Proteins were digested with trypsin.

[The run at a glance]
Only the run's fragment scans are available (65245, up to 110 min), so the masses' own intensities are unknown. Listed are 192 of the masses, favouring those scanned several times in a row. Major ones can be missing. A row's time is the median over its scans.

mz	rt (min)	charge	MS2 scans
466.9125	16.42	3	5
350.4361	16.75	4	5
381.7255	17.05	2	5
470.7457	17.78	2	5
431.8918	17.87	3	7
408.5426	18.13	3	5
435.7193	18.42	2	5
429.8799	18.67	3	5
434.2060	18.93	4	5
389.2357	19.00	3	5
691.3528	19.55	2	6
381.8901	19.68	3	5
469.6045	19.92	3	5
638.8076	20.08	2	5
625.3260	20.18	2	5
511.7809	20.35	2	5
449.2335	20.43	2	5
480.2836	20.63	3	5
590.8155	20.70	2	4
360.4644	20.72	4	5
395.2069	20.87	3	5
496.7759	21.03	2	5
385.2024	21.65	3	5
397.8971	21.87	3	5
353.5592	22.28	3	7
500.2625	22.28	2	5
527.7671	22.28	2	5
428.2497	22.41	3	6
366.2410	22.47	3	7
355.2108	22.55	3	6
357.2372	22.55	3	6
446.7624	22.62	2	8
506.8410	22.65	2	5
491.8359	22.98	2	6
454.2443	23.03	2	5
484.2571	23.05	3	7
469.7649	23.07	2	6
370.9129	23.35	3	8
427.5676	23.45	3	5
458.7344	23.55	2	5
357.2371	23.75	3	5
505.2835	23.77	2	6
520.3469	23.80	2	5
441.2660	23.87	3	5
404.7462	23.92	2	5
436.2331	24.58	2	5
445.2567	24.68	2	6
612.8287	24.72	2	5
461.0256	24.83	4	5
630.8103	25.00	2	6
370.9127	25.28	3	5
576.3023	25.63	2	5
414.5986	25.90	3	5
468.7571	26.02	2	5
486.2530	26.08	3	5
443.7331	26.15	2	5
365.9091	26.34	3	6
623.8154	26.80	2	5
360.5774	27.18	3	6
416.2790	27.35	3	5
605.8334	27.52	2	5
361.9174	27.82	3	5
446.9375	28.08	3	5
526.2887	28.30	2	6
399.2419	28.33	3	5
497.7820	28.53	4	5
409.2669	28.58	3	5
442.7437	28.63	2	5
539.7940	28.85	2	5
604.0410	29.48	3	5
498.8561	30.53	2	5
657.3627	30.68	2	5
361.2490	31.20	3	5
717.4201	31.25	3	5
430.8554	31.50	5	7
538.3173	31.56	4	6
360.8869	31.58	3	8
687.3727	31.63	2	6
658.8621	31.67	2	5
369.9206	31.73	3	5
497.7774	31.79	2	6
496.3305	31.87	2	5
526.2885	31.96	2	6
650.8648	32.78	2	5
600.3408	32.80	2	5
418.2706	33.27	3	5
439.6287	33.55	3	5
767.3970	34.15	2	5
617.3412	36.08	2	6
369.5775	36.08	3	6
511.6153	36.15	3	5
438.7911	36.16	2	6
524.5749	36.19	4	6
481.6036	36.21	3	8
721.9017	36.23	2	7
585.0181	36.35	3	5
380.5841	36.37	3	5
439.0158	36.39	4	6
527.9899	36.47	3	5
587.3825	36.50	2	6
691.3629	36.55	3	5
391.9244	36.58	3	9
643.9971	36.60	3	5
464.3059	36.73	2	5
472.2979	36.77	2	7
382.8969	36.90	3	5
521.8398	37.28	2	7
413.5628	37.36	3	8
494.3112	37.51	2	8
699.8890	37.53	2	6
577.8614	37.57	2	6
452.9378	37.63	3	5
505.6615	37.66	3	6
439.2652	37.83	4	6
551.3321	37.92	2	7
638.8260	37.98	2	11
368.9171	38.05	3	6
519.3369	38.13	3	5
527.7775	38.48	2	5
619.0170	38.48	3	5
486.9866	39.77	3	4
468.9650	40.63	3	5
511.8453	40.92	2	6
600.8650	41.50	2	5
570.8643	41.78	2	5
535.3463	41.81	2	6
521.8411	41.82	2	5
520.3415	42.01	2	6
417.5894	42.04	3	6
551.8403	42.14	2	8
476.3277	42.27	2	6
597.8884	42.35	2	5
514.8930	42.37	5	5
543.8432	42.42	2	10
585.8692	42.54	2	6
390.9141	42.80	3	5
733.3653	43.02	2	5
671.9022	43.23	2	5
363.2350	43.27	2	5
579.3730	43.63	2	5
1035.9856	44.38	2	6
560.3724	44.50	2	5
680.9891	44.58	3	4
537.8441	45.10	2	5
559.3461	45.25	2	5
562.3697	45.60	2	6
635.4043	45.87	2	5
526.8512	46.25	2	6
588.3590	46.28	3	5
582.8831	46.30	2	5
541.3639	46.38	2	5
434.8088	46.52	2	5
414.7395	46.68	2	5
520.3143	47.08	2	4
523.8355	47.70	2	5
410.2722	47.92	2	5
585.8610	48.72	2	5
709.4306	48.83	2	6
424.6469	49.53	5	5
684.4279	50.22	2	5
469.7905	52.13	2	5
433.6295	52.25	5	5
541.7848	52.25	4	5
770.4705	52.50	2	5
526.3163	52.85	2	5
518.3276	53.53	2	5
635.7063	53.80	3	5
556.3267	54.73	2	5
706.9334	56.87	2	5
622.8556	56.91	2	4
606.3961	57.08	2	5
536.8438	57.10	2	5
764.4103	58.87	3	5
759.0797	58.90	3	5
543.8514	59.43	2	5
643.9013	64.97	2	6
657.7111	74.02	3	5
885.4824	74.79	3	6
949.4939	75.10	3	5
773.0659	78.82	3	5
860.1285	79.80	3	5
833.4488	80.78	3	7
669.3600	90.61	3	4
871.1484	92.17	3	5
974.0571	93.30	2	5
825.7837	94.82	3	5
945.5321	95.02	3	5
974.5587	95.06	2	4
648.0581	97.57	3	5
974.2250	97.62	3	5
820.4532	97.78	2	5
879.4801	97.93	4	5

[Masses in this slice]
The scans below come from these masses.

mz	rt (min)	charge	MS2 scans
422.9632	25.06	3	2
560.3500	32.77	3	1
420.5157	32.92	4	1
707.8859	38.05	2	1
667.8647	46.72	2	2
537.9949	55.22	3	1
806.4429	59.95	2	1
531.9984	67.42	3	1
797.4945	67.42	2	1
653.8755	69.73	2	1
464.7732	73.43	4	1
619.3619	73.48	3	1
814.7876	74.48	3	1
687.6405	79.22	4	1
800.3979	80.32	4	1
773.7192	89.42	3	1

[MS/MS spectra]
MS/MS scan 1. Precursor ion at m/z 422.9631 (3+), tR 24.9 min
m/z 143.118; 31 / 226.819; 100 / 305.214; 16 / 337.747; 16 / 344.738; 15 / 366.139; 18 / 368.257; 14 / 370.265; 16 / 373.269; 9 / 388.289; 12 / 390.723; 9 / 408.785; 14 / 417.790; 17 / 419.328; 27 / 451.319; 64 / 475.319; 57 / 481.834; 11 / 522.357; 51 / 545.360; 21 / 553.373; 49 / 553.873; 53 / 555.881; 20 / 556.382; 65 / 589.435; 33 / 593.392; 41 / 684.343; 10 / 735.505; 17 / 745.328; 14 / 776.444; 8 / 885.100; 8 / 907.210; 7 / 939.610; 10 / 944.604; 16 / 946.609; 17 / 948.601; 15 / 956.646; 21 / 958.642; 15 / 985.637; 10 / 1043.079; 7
Best hit: unknown

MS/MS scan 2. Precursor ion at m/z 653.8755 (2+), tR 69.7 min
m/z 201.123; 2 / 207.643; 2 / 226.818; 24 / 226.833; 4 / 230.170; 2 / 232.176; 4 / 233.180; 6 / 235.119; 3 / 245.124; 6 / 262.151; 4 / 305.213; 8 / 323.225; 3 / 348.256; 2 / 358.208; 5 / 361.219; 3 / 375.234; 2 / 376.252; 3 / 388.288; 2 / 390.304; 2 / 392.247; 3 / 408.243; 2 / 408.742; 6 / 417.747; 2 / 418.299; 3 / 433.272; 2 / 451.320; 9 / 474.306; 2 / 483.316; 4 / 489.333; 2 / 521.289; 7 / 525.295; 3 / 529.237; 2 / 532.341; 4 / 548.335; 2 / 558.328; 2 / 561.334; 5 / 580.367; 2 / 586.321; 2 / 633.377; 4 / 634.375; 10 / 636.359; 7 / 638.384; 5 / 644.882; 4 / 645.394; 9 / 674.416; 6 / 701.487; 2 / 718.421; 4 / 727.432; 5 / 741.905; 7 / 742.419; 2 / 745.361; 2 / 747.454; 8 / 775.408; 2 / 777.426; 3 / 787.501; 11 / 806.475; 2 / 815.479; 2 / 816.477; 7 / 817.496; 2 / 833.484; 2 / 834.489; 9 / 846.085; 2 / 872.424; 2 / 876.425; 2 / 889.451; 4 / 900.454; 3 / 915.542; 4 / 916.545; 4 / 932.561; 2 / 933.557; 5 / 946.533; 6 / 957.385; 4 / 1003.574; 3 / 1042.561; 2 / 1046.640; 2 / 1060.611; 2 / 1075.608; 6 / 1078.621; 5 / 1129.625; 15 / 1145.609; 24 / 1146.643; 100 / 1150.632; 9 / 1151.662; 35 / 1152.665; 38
Best hit: [+304.2071]-LNWVEVSR
Est. probability: 90%
Next best: -
Labelled peaks: 305.21 is whole tag, 245.12 is y2-NH3, 946.53 is b5, 718.42 is b3, 262.15 is y2, 532.34 is b2, 889.45 is y7, 361.22 is y3, 418.30 is b1, 817.50 is b4, 390.30 is a1, 775.41 is y6, 872.42 is y7-NH3
Apparently also in the isolation window: [+304.2071]-SEIISVISR, charge 2, m/z 654.40; its peaks: 375.23 is y3, 474.31 is y4, 521.29 is b2, 561.33 is y5, 634.38 is b3, 674.42 is y6, 747.45 is b4, 787.50 is y7, 834.49 is b5, 916.55 is y8, 933.56 is b6, 1046.64 is b7

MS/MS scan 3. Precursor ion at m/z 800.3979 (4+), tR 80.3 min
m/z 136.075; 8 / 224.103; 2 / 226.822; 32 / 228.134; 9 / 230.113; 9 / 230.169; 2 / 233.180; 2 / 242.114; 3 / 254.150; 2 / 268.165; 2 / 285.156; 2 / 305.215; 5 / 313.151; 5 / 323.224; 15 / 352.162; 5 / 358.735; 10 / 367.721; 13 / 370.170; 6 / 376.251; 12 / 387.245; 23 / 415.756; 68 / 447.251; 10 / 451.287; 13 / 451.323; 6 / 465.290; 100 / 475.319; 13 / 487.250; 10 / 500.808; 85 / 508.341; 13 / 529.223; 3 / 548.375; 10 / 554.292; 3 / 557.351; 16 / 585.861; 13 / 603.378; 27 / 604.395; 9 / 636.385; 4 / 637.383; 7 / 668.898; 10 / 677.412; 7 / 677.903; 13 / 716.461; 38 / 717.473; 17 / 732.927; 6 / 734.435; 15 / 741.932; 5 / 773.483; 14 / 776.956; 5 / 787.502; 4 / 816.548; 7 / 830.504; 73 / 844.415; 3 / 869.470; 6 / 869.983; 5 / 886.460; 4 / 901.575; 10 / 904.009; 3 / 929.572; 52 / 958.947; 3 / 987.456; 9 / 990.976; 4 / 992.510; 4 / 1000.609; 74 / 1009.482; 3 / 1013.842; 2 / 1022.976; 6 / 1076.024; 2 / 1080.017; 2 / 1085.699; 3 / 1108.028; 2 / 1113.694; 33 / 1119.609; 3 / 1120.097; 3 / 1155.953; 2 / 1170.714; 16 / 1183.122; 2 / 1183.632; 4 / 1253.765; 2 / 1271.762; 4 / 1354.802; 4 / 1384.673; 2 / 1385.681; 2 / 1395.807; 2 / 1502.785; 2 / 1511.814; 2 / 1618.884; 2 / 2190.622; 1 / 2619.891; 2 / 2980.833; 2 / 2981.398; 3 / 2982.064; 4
Best hit: [+304.2071]-AFYAEYTAYHTM[+15.9949]FGAIGYSPEGK[+304.2071]
Est. probability: 90%
Next best: -
Labelled peaks: 734.44 is y4, 367.72 is y4++, 508.34 is y2, 376.25 is b1, 987.46 is b14++, 136.08 is imm(Y), 637.38 is y3, 1022.98 is b15++, 451.32 is y1, 305.22 is whole tag, 886.46 is b5, 958.95 is b13++, 1108.03 is b17++, 1385.68 is b9 isotope, 1384.67 is b9

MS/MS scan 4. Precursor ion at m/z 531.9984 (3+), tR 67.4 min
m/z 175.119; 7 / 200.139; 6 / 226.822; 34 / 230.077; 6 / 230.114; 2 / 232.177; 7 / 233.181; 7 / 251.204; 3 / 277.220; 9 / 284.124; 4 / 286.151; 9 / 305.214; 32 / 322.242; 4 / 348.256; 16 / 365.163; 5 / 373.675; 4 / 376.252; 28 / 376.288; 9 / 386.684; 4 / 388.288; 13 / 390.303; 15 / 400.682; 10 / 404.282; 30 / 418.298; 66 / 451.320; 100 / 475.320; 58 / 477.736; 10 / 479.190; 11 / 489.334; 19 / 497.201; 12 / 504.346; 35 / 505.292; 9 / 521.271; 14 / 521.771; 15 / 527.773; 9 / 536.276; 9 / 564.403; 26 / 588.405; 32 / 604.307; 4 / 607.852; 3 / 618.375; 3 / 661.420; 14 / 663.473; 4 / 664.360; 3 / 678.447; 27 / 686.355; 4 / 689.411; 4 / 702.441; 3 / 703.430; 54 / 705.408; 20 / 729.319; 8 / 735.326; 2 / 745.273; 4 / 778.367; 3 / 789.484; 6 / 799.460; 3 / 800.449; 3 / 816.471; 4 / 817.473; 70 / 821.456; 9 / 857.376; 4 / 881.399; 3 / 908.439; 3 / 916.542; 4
Best hit: [+304.2071]-VALDNVNIK[+304.2071]
Est. probability: 99%
Next best: -
Labelled peaks: 451.32 is y1, 817.47 is b5, 475.32 is b2, 703.43 is b4, 305.21 is whole tag, 588.41 is b3, 404.28 is b1, 678.45 is y3, 564.40 is y2, 661.42 is y3-NH3, 376.29 is a1, 789.48 is a5, 230.08 is DN internal, 916.54 is b6, 800.45 is b5-NH3, 799.46 is b5-H2O

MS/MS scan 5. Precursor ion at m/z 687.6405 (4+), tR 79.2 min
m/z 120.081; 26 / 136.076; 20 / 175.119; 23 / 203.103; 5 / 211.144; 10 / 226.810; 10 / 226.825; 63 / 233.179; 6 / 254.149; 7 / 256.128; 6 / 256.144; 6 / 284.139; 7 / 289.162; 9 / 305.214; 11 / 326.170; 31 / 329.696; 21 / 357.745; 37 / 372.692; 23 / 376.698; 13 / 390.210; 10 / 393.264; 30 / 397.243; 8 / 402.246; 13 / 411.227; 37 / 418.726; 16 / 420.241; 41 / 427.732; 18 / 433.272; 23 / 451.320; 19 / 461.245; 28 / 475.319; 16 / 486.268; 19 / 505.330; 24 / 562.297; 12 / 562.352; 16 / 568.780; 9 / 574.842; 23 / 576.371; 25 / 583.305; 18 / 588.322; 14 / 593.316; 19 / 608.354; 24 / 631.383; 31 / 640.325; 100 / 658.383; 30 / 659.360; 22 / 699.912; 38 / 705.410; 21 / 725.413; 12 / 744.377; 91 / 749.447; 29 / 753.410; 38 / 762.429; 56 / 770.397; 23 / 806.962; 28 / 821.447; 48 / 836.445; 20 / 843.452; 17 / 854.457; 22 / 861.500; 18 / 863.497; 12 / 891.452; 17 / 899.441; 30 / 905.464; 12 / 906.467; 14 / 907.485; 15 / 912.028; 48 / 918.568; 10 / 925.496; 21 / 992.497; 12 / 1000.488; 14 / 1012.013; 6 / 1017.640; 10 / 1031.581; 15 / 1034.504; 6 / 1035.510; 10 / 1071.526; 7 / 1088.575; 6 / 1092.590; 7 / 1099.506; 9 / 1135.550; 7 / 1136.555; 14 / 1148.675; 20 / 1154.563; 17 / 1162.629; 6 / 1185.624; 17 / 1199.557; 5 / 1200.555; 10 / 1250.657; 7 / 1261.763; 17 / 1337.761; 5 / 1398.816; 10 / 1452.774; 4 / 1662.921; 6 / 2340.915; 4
Best hit: [+304.2071]-N[+0.9840]YGITAPIDVHLMVK[+304.2071]PVDR
Est. probability: 99%
Next best: -
Labelled peaks: 640.33 is b3, 912.03 is y13++, 420.24 is b1, 753.41 is b4, 699.91 is y9++, 326.17 is PID internal, 631.38 is y8++, 749.45 is y10++, 806.96 is y11++, 608.35 is y13+++, 574.84 is y7++, 175.12 is y1, 854.46 is b5, 925.50 is b6, 1148.68 is y7, 836.45 is b5-H2O, 136.08 is imm(Y), 486.27 is y4, 583.31 is b2, 1261.76 is y8, 907.49 is b6-H2O, 863.50 is y12++, 562.30 is PIDVH internal, 725.41 is a4, 305.21 is whole tag, 1398.82 is y9, 918.57 is y5, 1017.64 is y6, 1250.66 is b9

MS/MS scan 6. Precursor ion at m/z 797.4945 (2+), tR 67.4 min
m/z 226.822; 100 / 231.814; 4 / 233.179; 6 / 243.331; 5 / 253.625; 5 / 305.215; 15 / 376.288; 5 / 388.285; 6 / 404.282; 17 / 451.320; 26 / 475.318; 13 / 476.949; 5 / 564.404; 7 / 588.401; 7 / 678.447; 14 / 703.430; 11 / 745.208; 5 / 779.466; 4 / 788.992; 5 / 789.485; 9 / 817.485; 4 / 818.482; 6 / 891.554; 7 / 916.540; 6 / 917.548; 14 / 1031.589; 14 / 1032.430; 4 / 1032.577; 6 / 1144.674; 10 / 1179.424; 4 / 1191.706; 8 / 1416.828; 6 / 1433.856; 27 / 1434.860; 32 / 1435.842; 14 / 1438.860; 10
Same neutral mass as scan 4, at another charge and at about the same time. The peaks in common include that scan's b1, b2, b3, b4, b6, y1, y2 and y3.
Best hit: [+304.2071]-VALDNVNIK[+304.2071]
Est. probability: 99%
Next best: -
Labelled peaks: 451.32 is y1, 404.28 is b1, 305.22 is whole tag, 678.45 is y3, 475.32 is b2, 703.43 is b4, 891.55 is y5, 588.40 is b3, 564.40 is y2, 916.54 is b6, 376.29 is a1

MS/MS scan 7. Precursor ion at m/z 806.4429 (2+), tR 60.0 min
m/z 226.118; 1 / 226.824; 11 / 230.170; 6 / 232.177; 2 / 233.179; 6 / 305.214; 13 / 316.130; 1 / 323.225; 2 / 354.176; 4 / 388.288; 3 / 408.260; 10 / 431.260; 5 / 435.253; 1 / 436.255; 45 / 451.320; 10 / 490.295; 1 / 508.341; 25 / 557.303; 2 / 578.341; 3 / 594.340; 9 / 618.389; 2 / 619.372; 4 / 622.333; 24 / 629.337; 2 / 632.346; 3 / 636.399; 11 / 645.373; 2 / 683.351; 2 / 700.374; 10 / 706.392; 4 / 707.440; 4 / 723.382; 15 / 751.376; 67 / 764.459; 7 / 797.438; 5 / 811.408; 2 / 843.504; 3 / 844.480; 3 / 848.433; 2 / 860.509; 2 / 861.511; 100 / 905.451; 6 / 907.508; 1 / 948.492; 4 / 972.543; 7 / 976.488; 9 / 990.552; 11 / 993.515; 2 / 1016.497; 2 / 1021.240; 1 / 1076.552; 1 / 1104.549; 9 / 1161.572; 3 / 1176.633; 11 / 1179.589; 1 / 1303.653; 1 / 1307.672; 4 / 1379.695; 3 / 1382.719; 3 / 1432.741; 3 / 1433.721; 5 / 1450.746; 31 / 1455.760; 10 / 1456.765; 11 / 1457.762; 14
Best hit: [+304.2071]-MWEPGAQGK[+304.2071]
Est. probability: 99%
Next best: -
Labelled peaks: 861.51 is y6, 751.38 is b3, 436.26 is b1, 508.34 is y2, 622.33 is b2, 723.38 is a3, 305.21 is whole tag, 1176.63 is y8, 636.40 is y3, 990.55 is y7, 408.26 is a1, 451.32 is y1, 976.49 is b6, 1104.55 is b7, 594.34 is a2, 764.46 is y5, 972.54 is y7-H2O, 905.45 is b5, 431.26 is y6++, 797.44 is prec-H2O++, 948.49 is a6, 707.44 is y4, 619.37 is y3-NH3, 354.18 is PGAQ internal, 1161.57 is b8, 844.48 is y6-NH3, 848.43 is b4, 618.39 is y3-H2O, 1076.55 is a7, 316.13 is WE internal, 226.12 is PGA internal

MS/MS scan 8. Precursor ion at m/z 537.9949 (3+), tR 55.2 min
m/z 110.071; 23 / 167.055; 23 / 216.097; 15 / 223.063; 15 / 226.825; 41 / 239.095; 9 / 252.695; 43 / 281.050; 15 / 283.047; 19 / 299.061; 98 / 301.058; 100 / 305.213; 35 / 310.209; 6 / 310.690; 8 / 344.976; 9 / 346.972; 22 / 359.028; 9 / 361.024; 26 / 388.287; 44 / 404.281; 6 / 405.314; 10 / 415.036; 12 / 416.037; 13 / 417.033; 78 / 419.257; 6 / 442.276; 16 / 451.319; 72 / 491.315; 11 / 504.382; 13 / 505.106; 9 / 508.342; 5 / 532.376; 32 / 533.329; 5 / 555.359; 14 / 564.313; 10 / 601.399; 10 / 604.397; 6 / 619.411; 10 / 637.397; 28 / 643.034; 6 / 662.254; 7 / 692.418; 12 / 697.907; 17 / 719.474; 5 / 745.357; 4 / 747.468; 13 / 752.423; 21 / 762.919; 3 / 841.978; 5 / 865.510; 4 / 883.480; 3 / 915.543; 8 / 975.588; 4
Best hit: K[+304.2071]VSQLDWK[+304.2071]
Est. probability: 85%
Next best: [+304.2071]-KVSQLDWK[+304.2071] [5%]
Labelled peaks for the first candidate: 451.32 is y1, 305.21 is whole tag, 532.38 is b2, 637.40 is y2, 752.42 is y3, 747.47 is b4, 504.38 is a2, 405.31 is a1, 601.40 is b3-H2O, 619.41 is b3, 310.69 is y2-NH3++, 310.21 is b3++, 719.47 is a4, 865.51 is y4, 975.59 is b6

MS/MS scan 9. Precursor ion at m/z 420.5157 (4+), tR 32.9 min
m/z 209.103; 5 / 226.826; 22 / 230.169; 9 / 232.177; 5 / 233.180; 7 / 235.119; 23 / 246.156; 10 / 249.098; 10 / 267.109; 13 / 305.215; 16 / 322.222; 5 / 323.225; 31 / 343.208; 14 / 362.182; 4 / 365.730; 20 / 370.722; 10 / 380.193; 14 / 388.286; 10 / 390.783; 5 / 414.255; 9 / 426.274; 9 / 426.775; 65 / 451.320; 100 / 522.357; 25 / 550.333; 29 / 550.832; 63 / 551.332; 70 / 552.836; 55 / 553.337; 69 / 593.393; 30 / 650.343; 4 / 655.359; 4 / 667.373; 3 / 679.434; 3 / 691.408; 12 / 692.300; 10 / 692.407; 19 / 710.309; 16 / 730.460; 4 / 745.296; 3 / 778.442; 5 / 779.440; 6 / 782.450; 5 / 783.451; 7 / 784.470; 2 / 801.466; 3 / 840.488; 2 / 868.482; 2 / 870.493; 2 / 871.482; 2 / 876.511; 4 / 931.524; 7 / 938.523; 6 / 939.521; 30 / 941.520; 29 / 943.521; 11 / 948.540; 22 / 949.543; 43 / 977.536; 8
Best hit: [+304.2071]-K[+304.2071]DPHAAK[+304.2071]
Est. probability: 99%
Next best: -
Labelled peaks: 451.32 is y1, 426.78 is b2++, 593.39 is y3, 522.36 is y2, 365.73 is y4++, 305.22 is whole tag, 414.26 is y5++, 730.46 is y4

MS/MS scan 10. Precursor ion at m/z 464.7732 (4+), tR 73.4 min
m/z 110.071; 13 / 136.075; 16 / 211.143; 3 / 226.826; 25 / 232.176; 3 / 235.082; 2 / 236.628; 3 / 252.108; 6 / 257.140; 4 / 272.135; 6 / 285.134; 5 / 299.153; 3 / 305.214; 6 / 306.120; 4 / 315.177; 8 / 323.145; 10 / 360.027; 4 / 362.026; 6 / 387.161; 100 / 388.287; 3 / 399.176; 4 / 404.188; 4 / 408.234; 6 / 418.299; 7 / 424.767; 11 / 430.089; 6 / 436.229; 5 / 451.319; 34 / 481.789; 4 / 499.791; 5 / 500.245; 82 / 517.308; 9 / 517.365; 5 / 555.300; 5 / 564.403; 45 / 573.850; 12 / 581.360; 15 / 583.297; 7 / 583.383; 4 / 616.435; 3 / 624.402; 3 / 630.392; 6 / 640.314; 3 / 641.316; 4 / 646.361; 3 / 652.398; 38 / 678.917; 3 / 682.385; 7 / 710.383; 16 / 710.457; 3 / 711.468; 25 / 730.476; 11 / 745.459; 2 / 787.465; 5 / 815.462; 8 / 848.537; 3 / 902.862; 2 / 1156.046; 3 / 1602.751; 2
Best hit: RDDIPLLANHFLK[+304.2071]
Est. probability: 99%
Next best: -
Labelled peaks: 387.16 is b3, 500.25 is b4, 564.40 is y2, 451.32 is y1, 711.47 is y3, 710.38 is b6, 110.07 is imm(H), 573.85 is y7++, 424.77 is y4++, 323.15 is ANH internal, 517.31 is y6++, 682.39 is a6, 305.21 is whole tag, 252.11 is NH internal, 272.14 is b2, 630.39 is y8++, 436.23 is LANH internal, 285.13 is HF internal, 481.79 is y5++, 257.14 is HF-CO internal, 399.18 is NHF internal, 211.14 is IP internal, 646.36 is PLLANH internal, 299.15 is b5++, 678.92 is y9++

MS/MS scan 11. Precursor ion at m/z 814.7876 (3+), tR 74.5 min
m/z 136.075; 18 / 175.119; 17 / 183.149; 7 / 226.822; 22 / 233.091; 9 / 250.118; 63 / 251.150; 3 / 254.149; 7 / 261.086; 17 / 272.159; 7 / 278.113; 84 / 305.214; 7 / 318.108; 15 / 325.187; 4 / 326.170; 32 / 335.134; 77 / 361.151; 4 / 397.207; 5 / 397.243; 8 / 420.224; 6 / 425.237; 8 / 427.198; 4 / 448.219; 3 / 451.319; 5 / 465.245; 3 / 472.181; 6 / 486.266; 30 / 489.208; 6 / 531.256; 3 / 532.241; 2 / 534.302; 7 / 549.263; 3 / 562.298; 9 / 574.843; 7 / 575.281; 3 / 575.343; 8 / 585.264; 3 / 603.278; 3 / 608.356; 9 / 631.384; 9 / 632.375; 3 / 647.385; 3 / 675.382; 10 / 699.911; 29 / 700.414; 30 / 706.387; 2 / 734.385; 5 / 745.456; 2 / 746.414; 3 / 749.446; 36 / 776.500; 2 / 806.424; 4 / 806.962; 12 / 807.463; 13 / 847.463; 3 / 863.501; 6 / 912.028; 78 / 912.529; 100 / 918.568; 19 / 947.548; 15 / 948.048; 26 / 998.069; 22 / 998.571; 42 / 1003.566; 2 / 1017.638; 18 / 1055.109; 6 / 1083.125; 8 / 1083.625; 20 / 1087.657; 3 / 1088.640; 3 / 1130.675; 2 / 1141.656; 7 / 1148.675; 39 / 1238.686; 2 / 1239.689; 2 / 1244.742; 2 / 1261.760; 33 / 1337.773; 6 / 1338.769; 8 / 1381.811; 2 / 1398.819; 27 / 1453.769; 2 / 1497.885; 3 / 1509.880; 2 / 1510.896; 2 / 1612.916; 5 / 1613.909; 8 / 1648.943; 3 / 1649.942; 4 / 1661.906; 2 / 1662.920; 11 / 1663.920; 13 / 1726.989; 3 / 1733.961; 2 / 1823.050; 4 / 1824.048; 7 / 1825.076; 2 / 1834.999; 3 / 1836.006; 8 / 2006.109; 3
Relative to scan 5, the neutral mass is about 305.19 Da lighter. Recurring here: scan 5's y8, y8++, y9, y9++, y10++, y11++, y12++ and y13++. Moved by the same mass: that scan's b2 to 278.11, b3 to 335.13, b4 to 448.22, b5 to 549.26.
Best hit: NYGITAPIDVHLMVK[+304.2071]PVDR
Est. probability: 99%
Next best: -
Labelled peaks: 912.53 is y13++ isotope, 278.11 is b2, 912.03 is y13++, 335.13 is b3, 250.12 is a2, 998.57 is y15++ isotope, 1148.68 is y7, 749.45 is y10++, 1261.76 is y8, 326.17 is PID internal, 486.27 is y4, 700.41 is y9++ isotope, 699.91 is y9++, 1398.82 is y9, 948.05 is y14++ isotope, 998.07 is y15++, 1083.63 is y17++ isotope, 918.57 is y5, 136.08 is imm(Y), 1017.64 is y6, 175.12 is y1, 261.09 is b2-NH3, 947.55 is y14++, 318.11 is b3-NH3, 807.46 is y11++ isotope, 806.96 is y11++, 675.38 is PIDVHL internal, 631.38 is y8++, 562.30 is PIDVH internal, 425.24 is PIDV internal, 575.34 is y7++ isotope, 1083.13 is y17++, 1613.91 is y11 isotope, 272.16 is GIT internal, 254.15 is GIT-H2O internal, 574.84 is y7++, 1824.05 is y13 isotope, 305.21 is whole tag, 863.50 is y12++, 420.22 is a4, 1612.92 is y11, 397.21 is APID internal, 1823.05 is y13, 251.15 is HL internal, 1497.89 is y10, 448.22 is b4, 603.28 is b6-NH3, 465.25 is IDVH internal, 531.26 is b5-H2O, 549.26 is b5, 532.24 is b5-NH3, 776.50 is LMVK[+304.2071] internal, 1244.74 is y8-NH3, 1130.68 is y7-H2O

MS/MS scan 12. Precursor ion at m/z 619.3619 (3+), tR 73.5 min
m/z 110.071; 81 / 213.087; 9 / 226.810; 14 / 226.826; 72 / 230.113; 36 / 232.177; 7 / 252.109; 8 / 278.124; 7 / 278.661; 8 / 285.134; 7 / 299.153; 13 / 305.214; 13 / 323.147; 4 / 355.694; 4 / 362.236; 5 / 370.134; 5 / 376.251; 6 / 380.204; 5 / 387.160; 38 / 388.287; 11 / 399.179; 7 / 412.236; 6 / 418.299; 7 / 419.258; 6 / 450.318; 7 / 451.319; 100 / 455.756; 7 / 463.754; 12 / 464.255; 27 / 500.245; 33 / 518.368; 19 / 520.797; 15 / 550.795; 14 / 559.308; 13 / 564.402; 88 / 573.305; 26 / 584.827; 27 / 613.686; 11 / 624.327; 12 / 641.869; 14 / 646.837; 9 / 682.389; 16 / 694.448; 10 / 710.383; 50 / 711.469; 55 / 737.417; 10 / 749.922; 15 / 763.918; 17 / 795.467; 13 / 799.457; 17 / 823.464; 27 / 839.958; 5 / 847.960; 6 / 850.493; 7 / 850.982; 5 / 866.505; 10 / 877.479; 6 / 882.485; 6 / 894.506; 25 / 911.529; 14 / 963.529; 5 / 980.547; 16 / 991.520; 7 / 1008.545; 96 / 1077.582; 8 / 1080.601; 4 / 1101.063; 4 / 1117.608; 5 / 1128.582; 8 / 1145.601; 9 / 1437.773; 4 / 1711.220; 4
The same neutral mass as scan 10, at another charge and at about the same time. Shared peaks include scan 10's b3, b4, b5++, b6, y1, y2 and y3.
Best hit: RDDIPLLANHFLK[+304.2071]
Est. probability: 99%
Next best: -
Labelled peaks: 451.32 is y1, 1008.55 is b9, 564.40 is y2, 110.07 is imm(H), 711.47 is y3, 710.38 is b6, 387.16 is b3, 500.25 is b4, 823.46 is b7, 573.31 is b10++, 894.51 is b8, 980.55 is a9, 682.39 is a6, 305.21 is whole tag, 299.15 is b5++, 795.47 is a7, 613.69 is prec-NH3+++, 866.51 is a8, 694.45 is y3-NH3, 646.84 is b11++, 1145.60 is b10, 1128.58 is b10-NH3, 252.11 is NH internal, 850.49 is y12++, 399.18 is NHF internal, 285.13 is HF internal, 991.52 is b9-NH3, 877.48 is b8-NH3, 412.24 is b7++, 1117.61 is a10, 370.13 is b3-NH3, 323.15 is ANH internal, 355.69 is b6++

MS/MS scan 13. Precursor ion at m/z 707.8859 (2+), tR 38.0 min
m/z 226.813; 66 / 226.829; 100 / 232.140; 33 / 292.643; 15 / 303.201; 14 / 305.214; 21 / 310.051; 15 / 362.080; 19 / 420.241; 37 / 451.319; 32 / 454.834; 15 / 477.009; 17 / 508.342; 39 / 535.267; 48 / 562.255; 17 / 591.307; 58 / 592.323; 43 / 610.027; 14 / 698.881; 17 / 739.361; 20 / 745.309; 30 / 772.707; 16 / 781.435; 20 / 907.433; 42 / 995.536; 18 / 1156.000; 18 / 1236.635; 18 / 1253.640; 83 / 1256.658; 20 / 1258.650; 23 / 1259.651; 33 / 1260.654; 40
Best hit: [+304.2071]-DDVGTDGK[+304.2071]
Est. probability: 98%
Next best: -
Labelled peaks: 535.27 is b2, 907.43 is b6, 508.34 is y2, 420.24 is b1, 451.32 is y1, 305.21 is whole tag, 781.44 is y5, 995.54 is y7, 698.88 is prec-H2O++

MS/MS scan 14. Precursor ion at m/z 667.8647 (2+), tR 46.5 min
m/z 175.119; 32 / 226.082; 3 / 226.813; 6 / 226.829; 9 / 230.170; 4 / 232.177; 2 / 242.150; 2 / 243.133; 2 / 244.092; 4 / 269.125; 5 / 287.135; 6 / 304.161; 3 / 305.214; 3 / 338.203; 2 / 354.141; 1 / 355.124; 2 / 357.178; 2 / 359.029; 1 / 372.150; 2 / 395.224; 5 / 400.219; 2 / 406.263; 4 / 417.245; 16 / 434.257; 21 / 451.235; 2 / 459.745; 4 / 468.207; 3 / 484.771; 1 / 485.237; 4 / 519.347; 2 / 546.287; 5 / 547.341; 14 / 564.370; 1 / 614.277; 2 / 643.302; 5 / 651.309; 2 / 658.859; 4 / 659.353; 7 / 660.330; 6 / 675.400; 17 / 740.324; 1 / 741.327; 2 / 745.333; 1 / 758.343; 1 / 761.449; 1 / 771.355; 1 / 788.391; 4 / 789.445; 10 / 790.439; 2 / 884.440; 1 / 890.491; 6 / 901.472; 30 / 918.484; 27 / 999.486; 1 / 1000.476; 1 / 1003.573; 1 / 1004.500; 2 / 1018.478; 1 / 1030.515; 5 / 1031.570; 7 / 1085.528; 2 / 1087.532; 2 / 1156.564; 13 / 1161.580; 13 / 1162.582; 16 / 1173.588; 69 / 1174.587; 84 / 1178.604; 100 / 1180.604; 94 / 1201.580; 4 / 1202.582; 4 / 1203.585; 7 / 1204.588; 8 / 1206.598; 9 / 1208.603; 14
Best hit: [+304.2071]-ELQNEIER
Est. probability: 99%
Next best: -
Labelled peaks: 175.12 is y1, 901.47 is y7, 918.48 is b5, 434.26 is b1, 675.40 is b3, 417.25 is y3, 547.34 is b2, 789.45 is b4, 659.35 is prec-NH3++, 1031.57 is b6, 660.33 is y5, 890.49 is a5, 287.14 is y2-NH3, 546.29 is y4, 643.30 is y5-NH3, 485.24 is LQNE internal, 658.86 is prec-H2O++, 406.26 is a1, 788.39 is y6, 304.16 is y2, 305.21 is whole tag, 357.18 is NEI internal, 372.15 is QNE internal, 519.35 is a2, 400.22 is y3-NH3, 884.44 is y7-NH3, 354.14 is QNE-H2O internal, 771.36 is y6-NH3, 761.45 is a4, 1003.57 is a6

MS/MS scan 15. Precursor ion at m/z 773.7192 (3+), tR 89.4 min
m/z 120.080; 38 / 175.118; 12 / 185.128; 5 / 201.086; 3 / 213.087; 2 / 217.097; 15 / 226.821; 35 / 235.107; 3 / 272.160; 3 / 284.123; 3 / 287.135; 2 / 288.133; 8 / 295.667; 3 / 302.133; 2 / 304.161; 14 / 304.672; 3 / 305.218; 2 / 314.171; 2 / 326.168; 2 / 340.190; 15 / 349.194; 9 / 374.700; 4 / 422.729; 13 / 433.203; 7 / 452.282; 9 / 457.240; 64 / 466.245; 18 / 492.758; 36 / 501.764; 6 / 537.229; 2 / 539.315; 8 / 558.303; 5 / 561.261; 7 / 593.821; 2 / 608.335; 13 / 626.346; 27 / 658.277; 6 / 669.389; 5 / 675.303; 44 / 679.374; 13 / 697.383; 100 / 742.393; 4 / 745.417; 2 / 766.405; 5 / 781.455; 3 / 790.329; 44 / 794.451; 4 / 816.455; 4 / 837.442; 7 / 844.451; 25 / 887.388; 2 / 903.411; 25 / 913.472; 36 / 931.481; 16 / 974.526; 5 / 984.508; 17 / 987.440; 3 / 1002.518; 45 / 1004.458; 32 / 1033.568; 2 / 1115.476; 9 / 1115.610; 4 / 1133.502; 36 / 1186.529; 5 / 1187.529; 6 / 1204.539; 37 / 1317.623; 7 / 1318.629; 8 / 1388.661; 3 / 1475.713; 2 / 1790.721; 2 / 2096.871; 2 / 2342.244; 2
Best hit: [+304.2071]-FSSAFSALAETLDNQEER
Est. probability: 99%
Next best: -
Labelled peaks: 697.38 is b4, 1002.52 is b7, 790.33 is y6, 675.30 is y5, 120.08 is imm(F), 1204.54 is y10, 913.47 is b6-H2O, 1133.50 is y9, 1004.46 is y8, 626.35 is b3, 844.45 is b5, 903.41 is y7, 984.51 is b7-H2O, 931.48 is b6, 217.10 is FS-H2O internal, 304.16 is y2, 608.34 is b3-H2O, 679.37 is b4-H2O, 175.12 is y1, 452.28 is b1, 1318.63 is y11 isotope, 539.32 is b2, 433.20 is y3, 1317.62 is y11, 561.26 is y4, 1187.53 is y10-H2O isotope, 658.28 is y5-NH3, 185.13 is AL internal, 1186.53 is y10-H2O, 974.53 is a7, 669.39 is a4, 1115.61 is b8, 816.46 is a5, 284.12 is AET-H2O internal, 201.09 is AE internal, 987.44 is y8-NH3, 272.16 is SAL internal, 235.11 is FS internal, 1388.66 is y12, 314.17 is LAE internal, 302.13 is AET internal, 287.14 is y2-NH3

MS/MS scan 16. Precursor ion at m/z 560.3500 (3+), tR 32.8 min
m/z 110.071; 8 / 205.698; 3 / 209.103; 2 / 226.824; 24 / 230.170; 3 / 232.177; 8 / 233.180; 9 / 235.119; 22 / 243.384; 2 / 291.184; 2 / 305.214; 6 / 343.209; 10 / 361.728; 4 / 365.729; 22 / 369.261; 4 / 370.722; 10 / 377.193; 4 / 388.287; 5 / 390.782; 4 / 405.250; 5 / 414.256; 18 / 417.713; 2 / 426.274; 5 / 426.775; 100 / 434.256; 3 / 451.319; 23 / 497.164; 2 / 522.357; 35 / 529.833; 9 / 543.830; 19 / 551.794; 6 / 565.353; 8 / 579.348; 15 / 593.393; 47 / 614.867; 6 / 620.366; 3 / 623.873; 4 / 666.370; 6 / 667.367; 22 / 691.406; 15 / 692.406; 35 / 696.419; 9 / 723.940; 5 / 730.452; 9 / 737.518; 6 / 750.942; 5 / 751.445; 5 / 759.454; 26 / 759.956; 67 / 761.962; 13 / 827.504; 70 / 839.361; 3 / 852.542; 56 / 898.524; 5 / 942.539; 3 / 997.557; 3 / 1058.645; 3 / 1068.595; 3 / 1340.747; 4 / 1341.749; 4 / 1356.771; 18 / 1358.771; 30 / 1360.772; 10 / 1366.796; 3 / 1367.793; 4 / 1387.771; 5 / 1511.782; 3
Same neutral mass as scan 9, at another charge and at about the same time. Recurring here: scan 9's b2++, y1, y2, y3, y4, y4++ and y5++.
Best hit: [+304.2071]-K[+304.2071]DPHAAK[+304.2071]
Est. probability: 99%
Next best: -
Labelled peaks: 426.78 is b2++, 827.50 is y5, 852.54 is b2, 593.39 is y3, 522.36 is y2, 451.32 is y1, 235.12 is PH internal, 365.73 is y4++, 543.83 is b4++, 414.26 is y5++, 579.35 is b5++, 730.45 is y4, 110.07 is imm(H), 614.87 is b6++, 737.52 is b1, 305.21 is whole tag, 369.26 is b1++, 377.19 is PHAA internal, 942.54 is y6, 209.10 is HA internal

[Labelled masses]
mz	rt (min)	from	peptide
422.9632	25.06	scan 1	unknown
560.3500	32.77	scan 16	[+304.2071]-K[+304.2071]DPHAAK[+304.2071]
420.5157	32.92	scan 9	[+304.2071]-K[+304.2071]DPHAAK[+304.2071]
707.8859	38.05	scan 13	[+304.2071]-DDVGTDGK[+304.2071]
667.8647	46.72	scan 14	[+304.2071]-ELQNEIER
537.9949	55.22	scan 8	K[+304.2071]VSQLDWK[+304.2071] (site uncertain)
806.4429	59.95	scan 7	[+304.2071]-MWEPGAQGK[+304.2071]
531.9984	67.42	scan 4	[+304.2071]-VALDNVNIK[+304.2071]
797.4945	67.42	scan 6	[+304.2071]-VALDNVNIK[+304.2071]
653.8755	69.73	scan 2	[+304.2071]-LNWVEVSR
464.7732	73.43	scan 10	RDDIPLLANHFLK[+304.2071]
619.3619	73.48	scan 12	RDDIPLLANHFLK[+304.2071]
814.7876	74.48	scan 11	NYGITAPIDVHLMVK[+304.2071]PVDR
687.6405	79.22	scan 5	[+304.2071]-N[+0.9840]YGITAPIDVHLMVK[+304.2071]PVDR
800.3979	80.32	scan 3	[+304.2071]-AFYAEYTAYHTM[+15.9949]FGAIGYSPEGK[+304.2071]
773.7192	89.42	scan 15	[+304.2071]-FSSAFSALAETLDNQEER